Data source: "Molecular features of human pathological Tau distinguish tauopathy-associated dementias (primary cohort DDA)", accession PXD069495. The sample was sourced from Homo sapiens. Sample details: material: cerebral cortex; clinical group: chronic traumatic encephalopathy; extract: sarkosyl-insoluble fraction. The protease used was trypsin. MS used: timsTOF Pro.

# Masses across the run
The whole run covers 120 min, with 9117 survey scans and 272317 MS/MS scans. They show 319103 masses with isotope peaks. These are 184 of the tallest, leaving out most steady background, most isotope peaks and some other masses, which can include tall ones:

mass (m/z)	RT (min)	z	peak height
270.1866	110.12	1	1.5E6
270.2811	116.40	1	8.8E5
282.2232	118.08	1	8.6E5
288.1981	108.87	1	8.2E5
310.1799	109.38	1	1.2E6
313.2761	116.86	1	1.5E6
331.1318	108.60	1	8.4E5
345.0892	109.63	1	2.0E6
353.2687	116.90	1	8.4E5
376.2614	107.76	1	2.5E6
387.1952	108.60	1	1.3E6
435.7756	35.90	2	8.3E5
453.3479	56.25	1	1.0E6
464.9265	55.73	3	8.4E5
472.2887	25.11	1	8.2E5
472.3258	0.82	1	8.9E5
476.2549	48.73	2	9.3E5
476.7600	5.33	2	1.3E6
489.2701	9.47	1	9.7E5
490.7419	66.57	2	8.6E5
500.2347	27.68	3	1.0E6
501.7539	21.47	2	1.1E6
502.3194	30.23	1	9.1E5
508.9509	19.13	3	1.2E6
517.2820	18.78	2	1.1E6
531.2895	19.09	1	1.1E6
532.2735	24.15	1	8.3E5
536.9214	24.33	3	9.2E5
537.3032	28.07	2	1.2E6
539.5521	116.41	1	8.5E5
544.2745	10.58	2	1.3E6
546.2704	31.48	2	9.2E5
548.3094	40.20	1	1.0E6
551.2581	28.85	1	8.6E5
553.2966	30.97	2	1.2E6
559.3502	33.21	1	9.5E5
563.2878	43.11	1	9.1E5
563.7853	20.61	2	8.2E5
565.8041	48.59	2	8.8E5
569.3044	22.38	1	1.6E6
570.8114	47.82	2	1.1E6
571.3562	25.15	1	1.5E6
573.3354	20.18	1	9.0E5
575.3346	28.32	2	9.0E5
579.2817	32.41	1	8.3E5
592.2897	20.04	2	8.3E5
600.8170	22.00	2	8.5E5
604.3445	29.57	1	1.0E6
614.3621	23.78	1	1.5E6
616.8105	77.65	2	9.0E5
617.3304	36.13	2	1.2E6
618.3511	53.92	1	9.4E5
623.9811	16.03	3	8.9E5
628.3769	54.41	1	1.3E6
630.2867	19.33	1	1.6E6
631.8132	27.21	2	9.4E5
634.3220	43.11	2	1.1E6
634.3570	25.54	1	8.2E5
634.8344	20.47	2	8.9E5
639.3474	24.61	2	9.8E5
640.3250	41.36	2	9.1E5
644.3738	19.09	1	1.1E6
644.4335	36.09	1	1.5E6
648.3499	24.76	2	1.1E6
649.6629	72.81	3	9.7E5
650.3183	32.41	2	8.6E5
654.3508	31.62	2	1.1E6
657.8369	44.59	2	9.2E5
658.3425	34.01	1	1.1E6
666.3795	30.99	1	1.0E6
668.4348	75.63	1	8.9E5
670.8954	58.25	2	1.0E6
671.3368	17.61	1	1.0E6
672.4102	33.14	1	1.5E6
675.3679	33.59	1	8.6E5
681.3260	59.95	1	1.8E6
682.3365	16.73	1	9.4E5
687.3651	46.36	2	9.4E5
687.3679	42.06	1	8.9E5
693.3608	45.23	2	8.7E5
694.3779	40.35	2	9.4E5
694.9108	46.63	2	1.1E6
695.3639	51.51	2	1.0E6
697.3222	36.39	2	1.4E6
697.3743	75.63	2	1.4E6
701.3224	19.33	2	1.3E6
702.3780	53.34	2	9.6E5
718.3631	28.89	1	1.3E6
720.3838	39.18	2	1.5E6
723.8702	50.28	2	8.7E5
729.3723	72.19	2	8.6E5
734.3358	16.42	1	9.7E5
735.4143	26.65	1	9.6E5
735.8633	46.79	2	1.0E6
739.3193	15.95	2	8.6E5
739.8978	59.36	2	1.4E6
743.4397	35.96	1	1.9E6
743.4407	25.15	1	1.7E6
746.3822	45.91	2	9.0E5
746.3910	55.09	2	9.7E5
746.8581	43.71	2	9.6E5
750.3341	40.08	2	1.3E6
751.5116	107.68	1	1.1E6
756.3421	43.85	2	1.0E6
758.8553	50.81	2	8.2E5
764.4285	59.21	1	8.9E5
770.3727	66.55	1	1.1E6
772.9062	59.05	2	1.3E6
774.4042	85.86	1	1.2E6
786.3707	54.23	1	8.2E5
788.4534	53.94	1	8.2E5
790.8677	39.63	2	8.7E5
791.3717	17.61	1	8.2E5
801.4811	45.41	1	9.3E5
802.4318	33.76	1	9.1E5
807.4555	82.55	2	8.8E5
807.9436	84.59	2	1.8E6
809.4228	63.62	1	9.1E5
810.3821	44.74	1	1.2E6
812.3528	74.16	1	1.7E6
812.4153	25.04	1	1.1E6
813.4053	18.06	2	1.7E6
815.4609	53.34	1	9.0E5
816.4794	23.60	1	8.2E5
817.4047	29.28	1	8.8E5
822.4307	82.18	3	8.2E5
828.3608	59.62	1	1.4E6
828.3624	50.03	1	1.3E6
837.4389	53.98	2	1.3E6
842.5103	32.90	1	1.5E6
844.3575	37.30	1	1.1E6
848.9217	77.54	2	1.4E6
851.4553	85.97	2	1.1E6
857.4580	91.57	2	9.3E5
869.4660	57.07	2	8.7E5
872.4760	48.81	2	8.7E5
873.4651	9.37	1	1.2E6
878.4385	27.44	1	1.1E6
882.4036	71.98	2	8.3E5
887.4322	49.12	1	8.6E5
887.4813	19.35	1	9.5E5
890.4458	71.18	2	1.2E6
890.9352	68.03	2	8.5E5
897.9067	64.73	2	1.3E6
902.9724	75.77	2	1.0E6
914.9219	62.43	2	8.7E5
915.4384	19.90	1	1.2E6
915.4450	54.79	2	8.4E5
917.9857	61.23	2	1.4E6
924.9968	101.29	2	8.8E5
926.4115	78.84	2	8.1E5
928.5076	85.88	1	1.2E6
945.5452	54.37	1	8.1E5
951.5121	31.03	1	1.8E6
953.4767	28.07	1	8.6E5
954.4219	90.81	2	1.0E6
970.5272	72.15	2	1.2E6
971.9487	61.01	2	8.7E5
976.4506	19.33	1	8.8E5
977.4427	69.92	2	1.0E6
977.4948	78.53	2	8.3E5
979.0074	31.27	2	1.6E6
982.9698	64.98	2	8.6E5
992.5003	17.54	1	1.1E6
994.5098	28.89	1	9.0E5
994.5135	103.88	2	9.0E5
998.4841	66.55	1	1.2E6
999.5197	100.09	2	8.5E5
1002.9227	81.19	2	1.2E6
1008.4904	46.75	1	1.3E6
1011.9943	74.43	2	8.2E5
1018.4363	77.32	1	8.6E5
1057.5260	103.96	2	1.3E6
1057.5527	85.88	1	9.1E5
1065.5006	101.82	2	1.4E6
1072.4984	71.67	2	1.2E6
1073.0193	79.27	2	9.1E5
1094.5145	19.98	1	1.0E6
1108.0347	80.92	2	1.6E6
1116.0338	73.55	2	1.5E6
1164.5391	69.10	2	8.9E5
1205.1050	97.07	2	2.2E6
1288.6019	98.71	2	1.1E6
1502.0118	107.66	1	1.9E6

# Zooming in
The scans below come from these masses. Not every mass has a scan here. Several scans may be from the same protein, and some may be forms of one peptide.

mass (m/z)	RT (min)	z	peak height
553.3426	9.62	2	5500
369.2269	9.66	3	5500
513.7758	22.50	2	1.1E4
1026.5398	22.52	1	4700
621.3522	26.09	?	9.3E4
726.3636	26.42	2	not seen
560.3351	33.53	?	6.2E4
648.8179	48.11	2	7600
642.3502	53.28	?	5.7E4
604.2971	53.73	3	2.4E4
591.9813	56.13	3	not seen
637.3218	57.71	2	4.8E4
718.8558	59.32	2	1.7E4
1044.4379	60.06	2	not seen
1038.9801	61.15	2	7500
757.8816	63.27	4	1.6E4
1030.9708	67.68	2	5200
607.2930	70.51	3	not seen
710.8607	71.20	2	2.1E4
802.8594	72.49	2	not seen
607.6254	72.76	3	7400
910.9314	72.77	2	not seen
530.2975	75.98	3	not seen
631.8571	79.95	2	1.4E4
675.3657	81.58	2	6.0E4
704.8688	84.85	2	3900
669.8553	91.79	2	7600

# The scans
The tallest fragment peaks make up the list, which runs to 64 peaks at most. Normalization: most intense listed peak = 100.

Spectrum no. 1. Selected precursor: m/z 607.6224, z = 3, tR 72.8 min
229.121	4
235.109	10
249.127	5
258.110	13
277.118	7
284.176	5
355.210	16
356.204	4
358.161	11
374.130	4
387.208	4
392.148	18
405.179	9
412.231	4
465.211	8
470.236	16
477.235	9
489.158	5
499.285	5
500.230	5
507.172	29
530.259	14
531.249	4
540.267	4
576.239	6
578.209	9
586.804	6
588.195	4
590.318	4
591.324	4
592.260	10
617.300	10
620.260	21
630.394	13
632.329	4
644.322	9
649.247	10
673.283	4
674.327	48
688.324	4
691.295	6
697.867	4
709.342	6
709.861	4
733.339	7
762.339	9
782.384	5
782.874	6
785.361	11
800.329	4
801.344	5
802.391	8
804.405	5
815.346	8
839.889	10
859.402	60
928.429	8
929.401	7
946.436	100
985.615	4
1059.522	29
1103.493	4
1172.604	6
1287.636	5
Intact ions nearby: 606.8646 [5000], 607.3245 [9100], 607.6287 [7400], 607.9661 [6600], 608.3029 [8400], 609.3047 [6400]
Match: AADFEDLLSGQGFN(deam)AHK, probability 99%
From: Auxilin (DNAJC6, O75061)
Peaks accounted for:
229.121,internal-DL
258.110,b3
277.118,internal-FE
284.176,y2
355.210,y3
358.161,internal-EDL
392.148,internal-DFE
405.179,b4
465.211,y9-NH3++
470.236,y4
507.172,internal-DFED
530.259,y10++
586.804,y11++
617.300,y5
644.322,y12++
649.247,b6
674.327,y6
762.339,b7
782.384,y14++
785.361,y7-NH3
802.391,y7
839.889,y15++
859.402,y8
928.429,y9-H2O
929.401,y9-NH3
946.436,y9
1059.522,y10
1172.604,y11
1287.636,y12

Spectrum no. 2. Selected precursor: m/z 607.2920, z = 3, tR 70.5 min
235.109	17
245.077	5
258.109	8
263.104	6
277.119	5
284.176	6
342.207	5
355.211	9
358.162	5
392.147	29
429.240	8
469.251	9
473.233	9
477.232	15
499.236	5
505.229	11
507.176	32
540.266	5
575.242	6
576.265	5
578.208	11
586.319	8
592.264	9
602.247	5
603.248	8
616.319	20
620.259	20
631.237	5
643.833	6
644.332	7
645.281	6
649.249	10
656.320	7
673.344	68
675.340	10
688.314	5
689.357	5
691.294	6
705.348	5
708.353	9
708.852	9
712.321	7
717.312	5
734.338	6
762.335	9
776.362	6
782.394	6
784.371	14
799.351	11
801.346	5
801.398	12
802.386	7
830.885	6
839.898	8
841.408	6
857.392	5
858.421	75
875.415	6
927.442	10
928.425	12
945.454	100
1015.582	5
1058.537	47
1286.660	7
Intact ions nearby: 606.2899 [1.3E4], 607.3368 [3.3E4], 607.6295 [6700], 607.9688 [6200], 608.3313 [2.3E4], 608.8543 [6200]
Relative to scan 1, the neutral mass is about 0.99 Da lighter. The peaks in common include scan 1's b3, b6, b7, y2 and y3. Moved by the same mass: scan 1's y4 to 469.251, y5 to 616.319, y6 to 673.344, y7 to 801.398, y8 to 858.421.
Match: AADFEDLLSGQGFNAHK, probability 99%
From: Auxilin (DNAJC6, O75061)
Peaks accounted for:
235.109,internal-DF-CO
245.077,internal-ED
258.109,b3
263.104,internal-DF
277.119,internal-FE
284.176,y2
355.211,y3
358.162,internal-EDL
392.147,internal-DFE
469.251,y4
473.233,y9++
505.229,internal-FEDL
507.176,internal-DFED
586.319,y11++
616.319,y5
631.237,b6-H2O
643.833,y12++
644.332,y12++ iso1
649.249,b6
656.320,y6-NH3
673.344,y6
708.353,y13++
708.852,y13++ iso1
734.338,a7
762.335,b7
784.371,y7-NH3
801.398,y7
830.885,y15-NH3++
841.408,y8-NH3
857.392,b8-H2O
858.421,y8
875.415,b8
927.442,y9-H2O
928.425,y9-NH3
945.454,y9
1058.537,y10
1286.660,y12

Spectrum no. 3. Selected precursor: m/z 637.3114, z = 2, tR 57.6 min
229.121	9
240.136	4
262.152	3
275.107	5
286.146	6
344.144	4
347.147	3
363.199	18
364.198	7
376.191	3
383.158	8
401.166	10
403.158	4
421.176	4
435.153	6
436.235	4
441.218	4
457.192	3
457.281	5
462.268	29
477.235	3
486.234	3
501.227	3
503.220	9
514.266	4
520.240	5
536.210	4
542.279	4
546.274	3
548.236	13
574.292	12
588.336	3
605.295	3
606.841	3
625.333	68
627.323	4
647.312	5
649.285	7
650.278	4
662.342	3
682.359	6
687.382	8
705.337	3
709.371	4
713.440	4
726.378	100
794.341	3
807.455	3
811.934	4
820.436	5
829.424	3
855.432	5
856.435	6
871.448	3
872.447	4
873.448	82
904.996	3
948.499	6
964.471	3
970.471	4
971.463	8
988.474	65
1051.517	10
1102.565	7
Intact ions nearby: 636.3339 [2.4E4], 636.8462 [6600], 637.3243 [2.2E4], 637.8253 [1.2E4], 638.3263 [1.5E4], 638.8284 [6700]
Match: GDLDFTYVTSR, probability 99%
From: Auxilin (DNAJC6, O75061)
Peaks accounted for:
229.121,internal-DL
262.152,y2
344.144,internal-DLD
363.199,y3
383.158,b4-H2O
401.166,b4
462.268,y4
477.235,internal-LDFT
520.240,a5
542.279,y9-H2O++
548.236,b5
625.333,y5
649.285,b6
726.378,y6
794.341,b7-H2O
855.432,y7-H2O
873.448,y7
970.471,y8-H2O
988.474,y8

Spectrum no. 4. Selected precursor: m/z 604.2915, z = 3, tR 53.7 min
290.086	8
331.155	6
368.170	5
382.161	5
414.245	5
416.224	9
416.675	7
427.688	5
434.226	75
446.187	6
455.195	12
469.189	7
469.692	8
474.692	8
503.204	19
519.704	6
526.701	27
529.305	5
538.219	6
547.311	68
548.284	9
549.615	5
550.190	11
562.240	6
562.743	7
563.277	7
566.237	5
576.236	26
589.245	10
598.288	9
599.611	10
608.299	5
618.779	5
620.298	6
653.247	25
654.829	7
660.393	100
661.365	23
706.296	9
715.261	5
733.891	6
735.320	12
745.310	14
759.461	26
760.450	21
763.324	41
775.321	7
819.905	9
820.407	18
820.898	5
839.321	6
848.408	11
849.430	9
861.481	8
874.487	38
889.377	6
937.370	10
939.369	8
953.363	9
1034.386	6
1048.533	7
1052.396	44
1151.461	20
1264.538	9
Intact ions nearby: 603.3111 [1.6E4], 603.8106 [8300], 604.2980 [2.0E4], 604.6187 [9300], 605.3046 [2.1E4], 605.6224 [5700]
Match: N(deam)GC(pam)RPYC(pam)DVLIGETK, probability 98%
From: Auxilin (DNAJC6, O75061)
Peaks accounted for:
331.155,internal-C(pam)R
382.161,b6++
434.226,y4
469.189,b7++
469.692,b7++ iso1
503.204,b4
526.701,b8++
529.305,y5-H2O
547.311,y5
576.236,b9++
598.288,precursor-H2O+++
654.829,y11++
660.393,y6
735.320,a6
745.310,b6-H2O
759.461,y7
763.324,b6
819.905,y13++
820.407,y13++ iso1
848.408,y14++
874.487,y8
937.370,b7
1034.386,b8-H2O
1048.533,y9
1052.396,b8
1151.461,b9
1264.538,b10

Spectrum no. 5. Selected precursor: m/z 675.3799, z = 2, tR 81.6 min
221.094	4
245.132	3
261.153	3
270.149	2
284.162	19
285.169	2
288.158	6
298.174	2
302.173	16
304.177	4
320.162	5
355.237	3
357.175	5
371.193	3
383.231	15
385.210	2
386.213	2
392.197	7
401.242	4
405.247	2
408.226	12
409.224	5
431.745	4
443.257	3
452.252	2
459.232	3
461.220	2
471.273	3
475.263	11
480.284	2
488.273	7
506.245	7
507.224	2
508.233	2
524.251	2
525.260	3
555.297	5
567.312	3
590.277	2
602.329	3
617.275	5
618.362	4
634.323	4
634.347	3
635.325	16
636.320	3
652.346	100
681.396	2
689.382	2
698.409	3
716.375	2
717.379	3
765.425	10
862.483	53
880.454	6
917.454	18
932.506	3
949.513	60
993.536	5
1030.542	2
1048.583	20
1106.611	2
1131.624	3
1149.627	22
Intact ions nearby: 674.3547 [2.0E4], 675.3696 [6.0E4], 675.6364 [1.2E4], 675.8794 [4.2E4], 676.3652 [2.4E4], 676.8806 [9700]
Match: SITVSPIPFFNK, probability 99%
From: Auxilin (DNAJC6, O75061)
Peaks accounted for:
261.153,y2
284.162,b3-H2O
288.158,internal-TVS
298.174,internal-SPI
302.173,b3
383.231,b4-H2O
385.210,internal-TVSP
392.197,internal-PFF
401.242,b4
408.226,y3
431.745,y7++
475.263,y8++
488.273,b5
555.297,y4
567.312,b6-H2O
635.325,y5-NH3
652.346,y5
698.409,b7
716.375,internal-PIPFFN
765.425,y6
862.483,y7
932.506,y8-NH3
949.513,y8
1048.583,y9
1131.624,y10-H2O
1149.627,y10

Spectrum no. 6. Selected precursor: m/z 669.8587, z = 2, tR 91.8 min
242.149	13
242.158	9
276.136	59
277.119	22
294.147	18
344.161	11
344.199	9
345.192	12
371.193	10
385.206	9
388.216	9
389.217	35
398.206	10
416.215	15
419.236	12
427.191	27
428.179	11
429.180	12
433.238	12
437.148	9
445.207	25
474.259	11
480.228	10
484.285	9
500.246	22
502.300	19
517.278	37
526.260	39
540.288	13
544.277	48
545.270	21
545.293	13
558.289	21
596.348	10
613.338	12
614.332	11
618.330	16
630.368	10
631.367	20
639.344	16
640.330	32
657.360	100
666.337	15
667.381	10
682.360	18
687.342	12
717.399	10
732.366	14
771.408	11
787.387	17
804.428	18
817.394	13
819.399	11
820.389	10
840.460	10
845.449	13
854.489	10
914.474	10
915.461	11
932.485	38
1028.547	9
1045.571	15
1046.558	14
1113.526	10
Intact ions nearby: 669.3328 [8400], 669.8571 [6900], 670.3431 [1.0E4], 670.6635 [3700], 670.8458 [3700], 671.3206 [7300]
Match: VTNTQIFQLQF, probability 99%
From: Auxilin (DNAJC6, O75061)
Peaks accounted for:
276.136,y2-H2O
277.119,y2-NH3
294.147,y2
389.217,y3-H2O
398.206,b4-H2O
416.215,b4
445.207,internal-TNTQ
517.278,y4-H2O
526.260,b5-H2O
544.277,b5
639.344,b6-H2O
640.330,b6-NH3
657.360,b6
682.360,y5
804.428,b7
914.474,b8-H2O
915.461,b8-NH3
932.485,b8
1028.547,b9-NH3
1045.571,b9

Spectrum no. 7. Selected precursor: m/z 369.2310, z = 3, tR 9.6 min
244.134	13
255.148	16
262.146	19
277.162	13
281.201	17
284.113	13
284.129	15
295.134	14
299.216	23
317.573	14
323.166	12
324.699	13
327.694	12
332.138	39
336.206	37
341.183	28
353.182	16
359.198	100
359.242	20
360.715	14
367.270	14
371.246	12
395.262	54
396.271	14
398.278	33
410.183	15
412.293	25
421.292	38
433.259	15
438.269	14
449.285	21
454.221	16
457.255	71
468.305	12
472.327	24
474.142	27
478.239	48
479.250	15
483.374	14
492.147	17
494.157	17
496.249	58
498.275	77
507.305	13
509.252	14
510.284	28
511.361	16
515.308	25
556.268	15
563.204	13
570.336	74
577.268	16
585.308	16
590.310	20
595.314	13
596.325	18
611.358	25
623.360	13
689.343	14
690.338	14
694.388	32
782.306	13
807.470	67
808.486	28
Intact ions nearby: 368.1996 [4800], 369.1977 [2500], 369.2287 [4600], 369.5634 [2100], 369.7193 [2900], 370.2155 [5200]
Match: KAVLVVHPDK, probability 95%
From: Auxilin (DNAJC6, O75061)
Peaks accounted for:
244.134,y2-H2O
281.201,b3-H2O
336.206,internal-VVH
341.183,y3-H2O
359.198,y3
395.262,b4-NH3
412.293,b4
433.259,internal-VVHP
449.285,internal-LVVH
478.239,y4-H2O
496.249,y4
511.361,b5
595.314,y5
694.388,y6
807.470,y7

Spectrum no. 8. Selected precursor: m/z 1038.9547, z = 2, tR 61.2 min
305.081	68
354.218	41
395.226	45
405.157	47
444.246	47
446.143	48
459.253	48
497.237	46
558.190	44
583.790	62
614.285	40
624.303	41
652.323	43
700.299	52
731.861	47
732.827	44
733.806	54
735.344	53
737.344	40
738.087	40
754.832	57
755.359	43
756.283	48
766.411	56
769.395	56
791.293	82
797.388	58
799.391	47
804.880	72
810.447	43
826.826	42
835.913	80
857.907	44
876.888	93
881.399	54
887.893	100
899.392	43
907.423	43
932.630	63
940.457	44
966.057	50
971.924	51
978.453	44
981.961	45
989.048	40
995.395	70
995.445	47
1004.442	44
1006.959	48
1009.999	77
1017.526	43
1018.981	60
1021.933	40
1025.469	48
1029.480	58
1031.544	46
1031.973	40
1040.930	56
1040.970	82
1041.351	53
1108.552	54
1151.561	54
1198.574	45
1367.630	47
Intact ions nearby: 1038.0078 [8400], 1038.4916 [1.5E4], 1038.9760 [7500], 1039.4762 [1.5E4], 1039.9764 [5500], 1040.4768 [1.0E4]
Match: GASSPDM(ox)EPSYGGGLFDM(ox)VK, probability 60% or other, probability 40%
From: Auxilin (DNAJC6, O75061), if the peptide is right
Peaks accounted for:
444.246,y4-CH4SO
791.293,b8
887.893,y16++

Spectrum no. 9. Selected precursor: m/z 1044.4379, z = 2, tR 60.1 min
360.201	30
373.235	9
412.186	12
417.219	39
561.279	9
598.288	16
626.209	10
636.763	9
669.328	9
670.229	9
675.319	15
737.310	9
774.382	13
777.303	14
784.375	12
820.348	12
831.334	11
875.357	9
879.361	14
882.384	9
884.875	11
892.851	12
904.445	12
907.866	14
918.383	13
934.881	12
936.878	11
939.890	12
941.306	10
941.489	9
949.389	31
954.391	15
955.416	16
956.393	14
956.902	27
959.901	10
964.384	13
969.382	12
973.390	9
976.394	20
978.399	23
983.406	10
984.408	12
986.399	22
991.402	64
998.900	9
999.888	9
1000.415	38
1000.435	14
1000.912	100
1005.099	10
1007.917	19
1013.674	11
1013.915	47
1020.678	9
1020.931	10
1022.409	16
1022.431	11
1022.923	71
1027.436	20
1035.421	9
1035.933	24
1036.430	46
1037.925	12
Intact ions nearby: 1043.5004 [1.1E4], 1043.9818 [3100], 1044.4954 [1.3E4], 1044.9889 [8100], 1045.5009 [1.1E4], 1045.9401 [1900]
Match: GPAETAAADSEPDTDPEEER via the M+1 peak, probability 40% or other, probability 60%
From: F-box only protein 31 (FBXO31, Q5XUX0), if the peptide is right
Peaks accounted for:
598.288,b7
669.328,b8
875.357,y7
973.390,y8-NH3
1000.415,b11
1035.421,precursor-NH3++

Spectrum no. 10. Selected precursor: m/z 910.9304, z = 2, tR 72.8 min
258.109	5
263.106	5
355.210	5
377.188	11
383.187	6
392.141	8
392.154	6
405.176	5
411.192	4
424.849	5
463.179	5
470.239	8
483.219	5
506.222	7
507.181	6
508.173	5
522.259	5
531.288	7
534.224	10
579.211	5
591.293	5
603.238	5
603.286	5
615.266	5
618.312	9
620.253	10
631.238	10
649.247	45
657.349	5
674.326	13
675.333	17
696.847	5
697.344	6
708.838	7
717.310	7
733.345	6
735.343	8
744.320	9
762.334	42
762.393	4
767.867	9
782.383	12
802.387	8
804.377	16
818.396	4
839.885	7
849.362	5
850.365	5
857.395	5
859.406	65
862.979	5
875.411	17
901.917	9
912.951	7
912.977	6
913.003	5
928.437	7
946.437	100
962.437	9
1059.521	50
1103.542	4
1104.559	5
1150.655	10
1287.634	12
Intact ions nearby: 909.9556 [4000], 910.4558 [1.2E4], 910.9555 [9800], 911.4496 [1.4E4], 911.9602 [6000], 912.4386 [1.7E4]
Same neutral mass as scan 1, in a different charge state and at about the same time. Recurring here: that scan's y6, y7, y8, y9, y10, y12, y14++ and y15++.
Match: AADFEDLLSGQGFN(deam)AHK, probability 98%
From: Auxilin (DNAJC6, O75061)
Peaks accounted for:
258.109,b3
355.210,y3
405.176,b4
470.239,y4
506.222,a5
534.224,b5
631.238,b6-H2O
649.247,b6
674.326,y6
708.838,y13++
744.320,b7-H2O
762.334,b7
782.383,y14++
802.387,y7
839.885,y15++
857.395,b8-H2O
859.406,y8
875.411,b8
901.917,precursor-H2O++
928.437,y9-H2O
946.437,y9
962.437,b9
1059.521,y10
1287.634,y12

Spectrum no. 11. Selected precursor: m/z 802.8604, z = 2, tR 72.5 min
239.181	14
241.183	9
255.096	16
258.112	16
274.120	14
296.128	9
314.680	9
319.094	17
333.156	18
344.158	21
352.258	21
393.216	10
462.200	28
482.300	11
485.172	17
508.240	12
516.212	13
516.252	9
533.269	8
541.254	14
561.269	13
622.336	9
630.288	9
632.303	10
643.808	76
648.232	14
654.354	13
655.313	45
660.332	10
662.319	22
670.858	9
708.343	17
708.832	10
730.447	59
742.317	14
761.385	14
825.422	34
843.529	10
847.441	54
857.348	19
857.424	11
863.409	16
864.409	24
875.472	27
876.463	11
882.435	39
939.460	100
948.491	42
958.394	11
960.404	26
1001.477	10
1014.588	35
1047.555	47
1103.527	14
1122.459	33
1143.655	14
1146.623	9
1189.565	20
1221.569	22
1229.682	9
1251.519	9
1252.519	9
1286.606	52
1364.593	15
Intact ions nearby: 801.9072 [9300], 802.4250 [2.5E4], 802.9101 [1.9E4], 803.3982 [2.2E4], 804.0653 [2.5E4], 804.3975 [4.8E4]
Match: (ac)-M(ox)EPSYGGGLFDM(ox)VK, probability 99%
From: Auxilin (DNAJC6, O75061)
Peaks accounted for:
255.096,b2-CH4SO
319.094,b2
393.216,y3
462.200,internal-PSYGG
485.172,b4-H2O
508.240,y4
643.808,y12++
648.232,b5-H2O
655.313,y5
708.343,y13++
825.422,y7
882.435,y8
939.460,y9
1189.565,y11
1286.606,y12

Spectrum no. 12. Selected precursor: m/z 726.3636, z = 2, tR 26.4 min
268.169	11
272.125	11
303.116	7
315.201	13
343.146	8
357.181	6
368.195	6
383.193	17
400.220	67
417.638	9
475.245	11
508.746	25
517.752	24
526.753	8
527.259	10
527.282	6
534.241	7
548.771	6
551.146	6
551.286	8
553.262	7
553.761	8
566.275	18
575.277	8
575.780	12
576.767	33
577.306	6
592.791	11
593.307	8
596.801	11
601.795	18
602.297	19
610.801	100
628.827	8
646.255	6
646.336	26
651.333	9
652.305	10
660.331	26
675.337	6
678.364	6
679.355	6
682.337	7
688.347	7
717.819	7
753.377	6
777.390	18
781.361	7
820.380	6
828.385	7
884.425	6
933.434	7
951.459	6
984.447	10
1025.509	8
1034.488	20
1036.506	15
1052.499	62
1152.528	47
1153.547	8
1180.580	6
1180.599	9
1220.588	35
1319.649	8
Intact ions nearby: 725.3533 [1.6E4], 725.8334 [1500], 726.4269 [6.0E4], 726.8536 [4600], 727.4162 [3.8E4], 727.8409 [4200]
Match: SPSPTVHASSTPAVN, probability 99%
From: Auxilin (DNAJC6, O75061)
Peaks accounted for:
272.125,b3
383.193,y4-NH3
400.220,y4
517.752,b11-H2O++
526.753,b11++
527.259,b11++ iso1
551.286,b6-H2O
566.275,b12-H2O++
575.277,b12++
593.307,internal-PTVHAS
601.795,b13-H2O++
602.297,b13-H2O++ iso1
610.801,b13++
651.333,b14-H2O++
660.331,b14++
675.337,y7
688.347,b7-H2O
777.390,b8
933.434,b10-H2O
951.459,b10
1034.488,b11-H2O
1052.499,b11
1180.599,y12
1220.588,b13
1319.649,b14

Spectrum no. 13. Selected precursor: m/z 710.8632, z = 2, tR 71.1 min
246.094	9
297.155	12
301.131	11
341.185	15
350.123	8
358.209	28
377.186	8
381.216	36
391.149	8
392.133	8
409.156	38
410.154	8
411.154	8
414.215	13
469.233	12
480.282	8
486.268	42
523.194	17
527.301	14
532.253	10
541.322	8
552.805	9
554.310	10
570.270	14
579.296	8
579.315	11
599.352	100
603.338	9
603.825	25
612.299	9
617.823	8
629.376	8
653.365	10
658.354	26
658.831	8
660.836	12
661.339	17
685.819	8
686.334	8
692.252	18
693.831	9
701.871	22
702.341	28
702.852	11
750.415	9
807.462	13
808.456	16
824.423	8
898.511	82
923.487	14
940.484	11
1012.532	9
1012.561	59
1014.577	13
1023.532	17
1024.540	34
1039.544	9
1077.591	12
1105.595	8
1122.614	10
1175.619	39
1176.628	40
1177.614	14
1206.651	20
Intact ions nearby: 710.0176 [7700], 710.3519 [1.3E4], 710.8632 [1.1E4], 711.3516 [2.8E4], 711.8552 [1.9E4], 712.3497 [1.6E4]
Match: NMYNWLLQNPK, probability 99%
From: Auxilin (DNAJC6, O75061)
Peaks accounted for:
246.094,b2
301.131,internal-NW
341.185,y3-NH3
358.209,y3
391.149,b3-H2O
392.133,b3-NH3
409.156,b3
414.215,internal-NWL
469.233,y4-NH3
486.268,y4
523.194,b4
527.301,internal-NWLL
599.352,y5
692.252,b5-NH3
702.341,precursor-NH3++
898.511,y7
1012.561,y8
1175.619,y9
1176.628,y9 iso1

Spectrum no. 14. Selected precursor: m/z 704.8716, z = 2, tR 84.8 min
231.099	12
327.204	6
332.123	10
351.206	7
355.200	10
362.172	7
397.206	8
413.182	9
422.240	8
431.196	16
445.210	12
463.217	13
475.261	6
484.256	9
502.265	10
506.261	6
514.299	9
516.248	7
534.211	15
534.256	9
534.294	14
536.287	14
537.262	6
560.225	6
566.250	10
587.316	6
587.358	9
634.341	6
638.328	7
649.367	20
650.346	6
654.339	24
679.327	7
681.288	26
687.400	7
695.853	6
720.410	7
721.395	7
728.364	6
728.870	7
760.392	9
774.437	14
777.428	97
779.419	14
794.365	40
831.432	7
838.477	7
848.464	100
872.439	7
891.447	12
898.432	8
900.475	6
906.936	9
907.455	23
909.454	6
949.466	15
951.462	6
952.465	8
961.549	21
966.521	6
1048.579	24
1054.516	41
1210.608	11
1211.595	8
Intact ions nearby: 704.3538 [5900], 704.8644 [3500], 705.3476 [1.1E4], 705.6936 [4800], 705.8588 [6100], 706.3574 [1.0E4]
Match: TPGVFILFDEDR, probability 90%
From: F-box only protein 31 (FBXO31, Q5XUX0)
Peaks accounted for:
327.204,a4
355.200,b4
484.256,b5-H2O
502.265,b5
514.299,internal-PGVFI
534.211,y4
654.339,y11++
681.288,y5
695.853,precursor-H2O++
794.365,y6
907.455,y7
1054.516,y8
1210.608,y10
Further peaks fit a co-eluting peptide: VDFSLAGALNAGFK [z=2] - b3 362.172, y4 422.240, y6 649.367, y8 777.428, y9 848.464, y10 961.549, y11 1048.579

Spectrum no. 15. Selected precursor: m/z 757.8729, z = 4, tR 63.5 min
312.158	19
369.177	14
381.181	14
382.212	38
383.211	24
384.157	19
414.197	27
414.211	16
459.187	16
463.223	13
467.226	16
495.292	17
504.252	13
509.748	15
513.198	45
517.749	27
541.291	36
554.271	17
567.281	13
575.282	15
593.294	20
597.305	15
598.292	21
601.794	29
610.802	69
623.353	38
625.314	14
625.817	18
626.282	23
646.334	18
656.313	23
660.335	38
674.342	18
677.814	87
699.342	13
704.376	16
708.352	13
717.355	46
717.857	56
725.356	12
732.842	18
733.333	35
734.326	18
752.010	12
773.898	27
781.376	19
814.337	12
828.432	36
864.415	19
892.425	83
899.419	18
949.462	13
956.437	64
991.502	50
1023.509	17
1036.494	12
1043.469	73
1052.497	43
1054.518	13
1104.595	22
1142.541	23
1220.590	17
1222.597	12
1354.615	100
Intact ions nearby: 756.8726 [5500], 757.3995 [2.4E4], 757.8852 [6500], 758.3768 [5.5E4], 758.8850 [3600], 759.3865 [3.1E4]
Against scan 12, this peptide measures about 1576.75 Da heavier. Recurring here: scan 12's b11, b12++, b13, b13++ and b14++.
Match: SPSPTVHASSTPAVNIQPDVSGGWDWHAK, probability 99%
From: Auxilin (DNAJC6, O75061)
Peaks accounted for:
312.158,internal-PDV
369.177,b4
467.226,b10-H2O++
495.292,internal-PAVNI
517.749,b11-H2O++
541.291,y4
575.282,b12++
601.794,b13-H2O++
610.802,b13++
623.353,internal-PAVNIQ
656.313,y5
660.335,b14++
677.814,y12++
708.352,b15-H2O++
717.355,b15++
717.857,b15++ iso1
732.842,y13-H2O++
733.333,y13-NH3++
773.898,b16++
864.415,b9
899.419,y7
956.437,y8
1043.469,y9
1052.497,b11
1142.541,y10
1220.590,b13
1354.615,y12

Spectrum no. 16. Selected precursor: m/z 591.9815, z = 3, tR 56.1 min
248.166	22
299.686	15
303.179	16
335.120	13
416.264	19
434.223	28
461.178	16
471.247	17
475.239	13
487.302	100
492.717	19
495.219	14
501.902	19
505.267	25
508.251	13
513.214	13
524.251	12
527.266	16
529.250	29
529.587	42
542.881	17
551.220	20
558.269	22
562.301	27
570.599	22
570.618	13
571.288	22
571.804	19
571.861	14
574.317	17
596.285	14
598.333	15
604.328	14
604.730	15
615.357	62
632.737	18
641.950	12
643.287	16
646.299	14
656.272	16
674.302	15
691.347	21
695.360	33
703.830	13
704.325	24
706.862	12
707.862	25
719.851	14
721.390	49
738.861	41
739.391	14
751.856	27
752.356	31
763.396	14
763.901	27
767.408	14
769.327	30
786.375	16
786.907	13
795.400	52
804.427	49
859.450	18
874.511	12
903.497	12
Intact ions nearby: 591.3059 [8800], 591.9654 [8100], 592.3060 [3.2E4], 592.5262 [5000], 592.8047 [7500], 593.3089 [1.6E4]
Match: ALLSTM(ox)HTVLWAGETK, probability 99%
From: Auxilin (DNAJC6, O75061)
Peaks accounted for:
434.223,y4
505.267,y5
562.301,y10-H2O++
674.302,y6-NH3
691.347,y6
706.862,y13-CH4SO++
738.861,y13++
763.901,b14++
795.400,y14++
804.427,y7
903.497,y8

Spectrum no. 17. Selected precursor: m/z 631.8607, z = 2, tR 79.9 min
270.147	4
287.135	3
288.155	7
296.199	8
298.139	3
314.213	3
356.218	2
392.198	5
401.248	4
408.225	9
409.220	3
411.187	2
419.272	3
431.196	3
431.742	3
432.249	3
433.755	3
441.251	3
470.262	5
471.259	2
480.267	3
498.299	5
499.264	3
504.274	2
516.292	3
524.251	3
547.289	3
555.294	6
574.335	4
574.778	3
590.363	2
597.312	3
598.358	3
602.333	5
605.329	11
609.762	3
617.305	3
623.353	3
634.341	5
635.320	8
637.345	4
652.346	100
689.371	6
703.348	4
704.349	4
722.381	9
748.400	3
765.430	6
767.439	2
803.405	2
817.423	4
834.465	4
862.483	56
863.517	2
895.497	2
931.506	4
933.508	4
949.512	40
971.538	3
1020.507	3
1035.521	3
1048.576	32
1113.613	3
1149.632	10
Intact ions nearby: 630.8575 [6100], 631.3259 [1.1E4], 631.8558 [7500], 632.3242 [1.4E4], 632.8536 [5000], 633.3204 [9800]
Against scan 5, this peptide measures about 87.04 Da lighter. Recurring here: that scan's y4, y5, y6, y7, y7++, y8, y9 and y10.
Match: ITVSPIPFFNK, probability 99%
From: Auxilin (DNAJC6, O75061)
Peaks accounted for:
270.147,internal-TVS-H2O
288.155,internal-TVS
296.199,b3-H2O
392.198,internal-PFF
408.225,y3
431.742,y7++
555.294,y4
602.333,internal-PIPFF
623.353,precursor-NH3++
635.320,y5-NH3
652.346,y5
748.400,y6-NH3
765.430,y6
862.483,y7
931.506,y8-H2O
949.512,y8
1048.576,y9
1149.632,y10

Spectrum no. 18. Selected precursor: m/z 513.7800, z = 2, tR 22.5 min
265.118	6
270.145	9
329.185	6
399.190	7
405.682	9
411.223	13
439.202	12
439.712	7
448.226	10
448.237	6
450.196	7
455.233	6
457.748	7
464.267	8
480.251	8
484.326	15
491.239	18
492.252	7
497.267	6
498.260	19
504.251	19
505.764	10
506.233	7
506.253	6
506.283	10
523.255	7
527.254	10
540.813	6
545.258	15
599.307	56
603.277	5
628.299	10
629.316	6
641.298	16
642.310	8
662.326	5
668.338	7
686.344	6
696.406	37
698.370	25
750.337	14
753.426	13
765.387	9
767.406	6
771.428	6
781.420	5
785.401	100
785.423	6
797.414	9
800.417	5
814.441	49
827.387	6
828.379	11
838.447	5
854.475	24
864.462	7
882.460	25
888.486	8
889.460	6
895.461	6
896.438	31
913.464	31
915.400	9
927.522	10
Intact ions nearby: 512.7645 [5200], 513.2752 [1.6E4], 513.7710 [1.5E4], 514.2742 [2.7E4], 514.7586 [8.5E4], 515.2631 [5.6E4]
Match: IQSVTSYTK, probability 99%
From: Auxilin (DNAJC6, O75061)
Peaks accounted for:
329.185,b3
411.223,y3
448.226,y8-H2O++
480.251,y4-H2O
498.260,y4
599.307,y5
698.370,y6
767.406,y7-H2O
785.401,y7
895.461,y8-H2O
896.438,y8-NH3
913.464,y8

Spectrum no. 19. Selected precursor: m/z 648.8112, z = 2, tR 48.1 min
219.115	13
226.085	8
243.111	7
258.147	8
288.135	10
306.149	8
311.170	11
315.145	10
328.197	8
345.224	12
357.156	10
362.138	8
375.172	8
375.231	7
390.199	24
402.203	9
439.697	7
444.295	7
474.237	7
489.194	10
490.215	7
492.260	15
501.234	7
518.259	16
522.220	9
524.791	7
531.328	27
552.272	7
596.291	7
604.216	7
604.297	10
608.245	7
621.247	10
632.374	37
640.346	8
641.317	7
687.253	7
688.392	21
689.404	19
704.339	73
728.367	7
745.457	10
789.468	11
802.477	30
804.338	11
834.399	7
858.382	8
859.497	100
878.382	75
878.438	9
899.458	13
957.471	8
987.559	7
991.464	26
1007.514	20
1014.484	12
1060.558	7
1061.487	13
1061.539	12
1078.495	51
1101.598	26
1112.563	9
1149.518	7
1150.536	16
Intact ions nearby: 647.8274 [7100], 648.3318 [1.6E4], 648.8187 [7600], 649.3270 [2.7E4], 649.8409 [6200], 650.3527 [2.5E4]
Match: FASLC(pam)WQDQK, probability 99%
From: Auxilin (DNAJC6, O75061)
Peaks accounted for:
219.115,b2
258.147,y2-NH3
288.135,b3-H2O
306.149,b3
375.172,internal-SLC(pam)
390.199,y3
439.697,y6++
489.194,internal-C(pam)WQ
501.234,y4-NH3
518.259,y4
704.339,y5
878.382,y6
991.464,y7
1061.487,y8-NH3
1078.495,y8
1149.518,y9

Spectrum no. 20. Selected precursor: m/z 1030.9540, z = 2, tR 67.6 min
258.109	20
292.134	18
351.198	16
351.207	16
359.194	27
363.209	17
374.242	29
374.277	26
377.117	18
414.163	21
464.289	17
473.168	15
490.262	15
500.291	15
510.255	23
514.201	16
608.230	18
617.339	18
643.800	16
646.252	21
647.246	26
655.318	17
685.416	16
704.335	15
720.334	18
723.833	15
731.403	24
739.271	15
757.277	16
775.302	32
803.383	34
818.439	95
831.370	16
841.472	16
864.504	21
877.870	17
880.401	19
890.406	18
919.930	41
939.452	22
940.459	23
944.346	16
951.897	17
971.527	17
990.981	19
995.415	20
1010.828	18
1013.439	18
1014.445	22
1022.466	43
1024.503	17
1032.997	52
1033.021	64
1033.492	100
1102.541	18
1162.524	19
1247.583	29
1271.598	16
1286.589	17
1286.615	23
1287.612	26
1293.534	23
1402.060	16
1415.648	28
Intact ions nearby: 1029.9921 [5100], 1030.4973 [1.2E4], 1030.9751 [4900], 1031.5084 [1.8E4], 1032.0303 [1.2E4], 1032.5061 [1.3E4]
Relative to scan 11, this peptide measures about 456.19 Da heavier. Shared peaks include scan 11's y5, y9, y12 and y12++.
Match: GASSPDMEPSYGGGLFDM(ox)VK, probability 90%
From: Auxilin (DNAJC6, O75061)
Peaks accounted for:
643.800,y12++
646.252,b7
655.318,y5
757.277,b8-H2O
775.302,b8
831.370,y15++
939.452,y9
940.459,y9 iso1
1102.541,y10
1286.615,y12
1287.612,y12 iso1
1293.534,b14
1415.648,y13

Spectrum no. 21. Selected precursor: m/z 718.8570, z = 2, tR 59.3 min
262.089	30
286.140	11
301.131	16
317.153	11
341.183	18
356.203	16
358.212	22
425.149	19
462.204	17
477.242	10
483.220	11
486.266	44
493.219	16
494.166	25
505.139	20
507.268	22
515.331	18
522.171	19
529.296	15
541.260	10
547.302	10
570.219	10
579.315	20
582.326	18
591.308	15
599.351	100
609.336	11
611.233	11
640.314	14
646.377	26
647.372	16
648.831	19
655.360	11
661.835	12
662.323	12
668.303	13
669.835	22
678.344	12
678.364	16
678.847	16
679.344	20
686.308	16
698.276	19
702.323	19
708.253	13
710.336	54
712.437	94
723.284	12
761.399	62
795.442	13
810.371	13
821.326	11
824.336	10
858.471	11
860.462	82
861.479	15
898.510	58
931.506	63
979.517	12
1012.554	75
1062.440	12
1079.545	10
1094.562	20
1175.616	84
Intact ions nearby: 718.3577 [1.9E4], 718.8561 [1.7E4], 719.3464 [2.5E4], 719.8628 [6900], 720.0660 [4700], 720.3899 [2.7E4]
Relative to scan 13, this peptide measures about 15.99 Da heavier. The peaks in common include that scan's y3, y4, y5, y7, y8 and y9. Moved by the same mass: that scan's b2 to 262.089, b3 to 425.149.
Match: NM(ox)YNWLLQNPK, probability 99%
From: Auxilin (DNAJC6, O75061)
Peaks accounted for:
262.089,b2
301.131,internal-NW
341.183,y3-NH3
358.212,y3
425.149,b3
486.266,y4
522.171,b4-NH3
582.326,y5-NH3
599.351,y5
611.233,internal-M(ox)YNW
661.835,y10++
708.253,b5-NH3
710.336,precursor-NH3++
712.437,y6
821.326,b6-NH3
898.510,y7
1012.554,y8
1175.616,y9

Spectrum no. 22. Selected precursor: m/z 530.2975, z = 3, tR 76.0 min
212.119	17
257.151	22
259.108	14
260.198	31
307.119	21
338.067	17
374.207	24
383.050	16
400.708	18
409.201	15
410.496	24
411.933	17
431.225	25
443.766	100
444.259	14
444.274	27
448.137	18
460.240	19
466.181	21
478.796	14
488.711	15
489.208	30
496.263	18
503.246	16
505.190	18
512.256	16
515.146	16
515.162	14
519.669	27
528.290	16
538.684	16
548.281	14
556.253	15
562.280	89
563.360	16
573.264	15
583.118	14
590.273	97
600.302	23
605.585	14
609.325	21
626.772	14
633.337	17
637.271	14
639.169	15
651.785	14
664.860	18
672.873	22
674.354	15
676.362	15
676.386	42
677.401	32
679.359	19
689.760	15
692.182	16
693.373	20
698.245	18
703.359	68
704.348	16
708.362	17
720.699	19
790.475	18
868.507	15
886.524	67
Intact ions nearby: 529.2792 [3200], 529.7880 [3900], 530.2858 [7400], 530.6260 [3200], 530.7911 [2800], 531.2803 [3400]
Match: FHTGFIPLDTTVLK, probability 70% or other, probability 30%
From: Auxilin (DNAJC6, O75061), if the peptide is right
Peaks accounted for:
260.198,y2
400.708,b7++
443.766,y8++
562.280,a5
590.273,b5
676.386,y6
703.359,b6
868.507,y8-H2O
886.524,y8

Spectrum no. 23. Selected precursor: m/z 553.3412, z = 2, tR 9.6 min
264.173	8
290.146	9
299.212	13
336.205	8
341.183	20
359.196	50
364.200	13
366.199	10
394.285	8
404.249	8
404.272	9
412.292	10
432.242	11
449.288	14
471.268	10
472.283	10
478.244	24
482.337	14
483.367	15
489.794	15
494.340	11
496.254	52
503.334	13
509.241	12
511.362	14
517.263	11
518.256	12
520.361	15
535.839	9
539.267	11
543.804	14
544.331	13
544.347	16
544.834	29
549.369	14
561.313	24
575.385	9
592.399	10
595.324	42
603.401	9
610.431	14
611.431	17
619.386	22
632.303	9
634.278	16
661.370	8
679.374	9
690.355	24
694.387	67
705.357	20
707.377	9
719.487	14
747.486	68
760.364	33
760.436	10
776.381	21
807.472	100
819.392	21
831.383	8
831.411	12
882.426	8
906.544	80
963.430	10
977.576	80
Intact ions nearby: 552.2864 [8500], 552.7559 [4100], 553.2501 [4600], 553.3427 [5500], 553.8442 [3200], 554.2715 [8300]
Same neutral mass as scan 7, in a different charge state and at about the same time. Shared peaks include that scan's b4, b5, y3, y4, y5, y6 and y7.
Match: KAVLVVHPDK, probability 99%
From: Auxilin (DNAJC6, O75061)
Peaks accounted for:
299.212,b3
336.205,internal-VVH
341.183,y3-H2O
359.196,y3
394.285,b4-H2O
412.292,b4
449.288,internal-LVVH
478.244,y4-H2O
483.367,a5
494.340,b5-NH3
496.254,y4
511.362,b5
544.331,precursor-H2O++
544.834,precursor-NH3++
595.324,y5
610.431,b6
694.387,y6
747.486,b7
807.472,y7
906.544,y8
977.576,y9

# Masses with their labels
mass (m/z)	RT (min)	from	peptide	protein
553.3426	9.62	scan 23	KAVLVVHPDK	DNAJC6
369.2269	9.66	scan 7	KAVLVVHPDK	DNAJC6
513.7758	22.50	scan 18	IQSVTSYTK	DNAJC6
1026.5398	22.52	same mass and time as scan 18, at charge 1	IQSVTSYTK	DNAJC6
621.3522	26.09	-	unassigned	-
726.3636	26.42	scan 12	SPSPTVHASSTPAVN	DNAJC6
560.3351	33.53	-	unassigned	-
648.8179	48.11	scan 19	FASLC(pam)WQDQK	DNAJC6
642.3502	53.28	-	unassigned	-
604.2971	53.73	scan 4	N(deam)GC(pam)RPYC(pam)DVLIGETK	DNAJC6
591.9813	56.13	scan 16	ALLSTM(ox)HTVLWAGETK	DNAJC6
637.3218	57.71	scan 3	GDLDFTYVTSR	DNAJC6
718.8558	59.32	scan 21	NM(ox)YNWLLQNPK	DNAJC6
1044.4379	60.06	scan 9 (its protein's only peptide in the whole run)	GPAETAAADSEPDTDPEEER via the M+1 peak (only a guess)	FBXO31, if the peptide is right (rests on one peptide)
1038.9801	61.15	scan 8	GASSPDM(ox)EPSYGGGLFDM(ox)VK (uncertain)	DNAJC6, if the peptide is right
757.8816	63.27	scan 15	SPSPTVHASSTPAVNIQPDVSGGWDWHAK	DNAJC6
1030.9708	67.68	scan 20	GASSPDMEPSYGGGLFDM(ox)VK	DNAJC6
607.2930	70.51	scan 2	AADFEDLLSGQGFNAHK	DNAJC6
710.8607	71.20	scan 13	NMYNWLLQNPK	DNAJC6
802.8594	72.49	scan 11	(ac)-M(ox)EPSYGGGLFDM(ox)VK	DNAJC6
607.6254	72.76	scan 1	AADFEDLLSGQGFN(deam)AHK	DNAJC6
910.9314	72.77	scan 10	AADFEDLLSGQGFN(deam)AHK	DNAJC6
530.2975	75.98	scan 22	FHTGFIPLDTTVLK (uncertain)	DNAJC6, if the peptide is right
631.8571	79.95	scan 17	ITVSPIPFFNK	DNAJC6
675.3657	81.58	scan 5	SITVSPIPFFNK	DNAJC6
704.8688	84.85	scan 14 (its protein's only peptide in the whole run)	TPGVFILFDEDR	FBXO31 (rests on one peptide)
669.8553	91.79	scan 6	VTNTQIFQLQF	DNAJC6

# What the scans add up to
- Scans 1, 2, 3, 4, 5, 6, 7, 10, 11, 12, 13, 15, 16, 17, 18, 19, 20, 21 and 23: 15 peptides of Auxilin (DNAJC6, O75061). These scans cover residues 8-27, 53-72, 147-157, 235-246, 249-263, 315-325, 426-435, 616-644, 779-795, 835-850 and 871-880 of its 913 residues. Scans 8 and 22 may belong here too.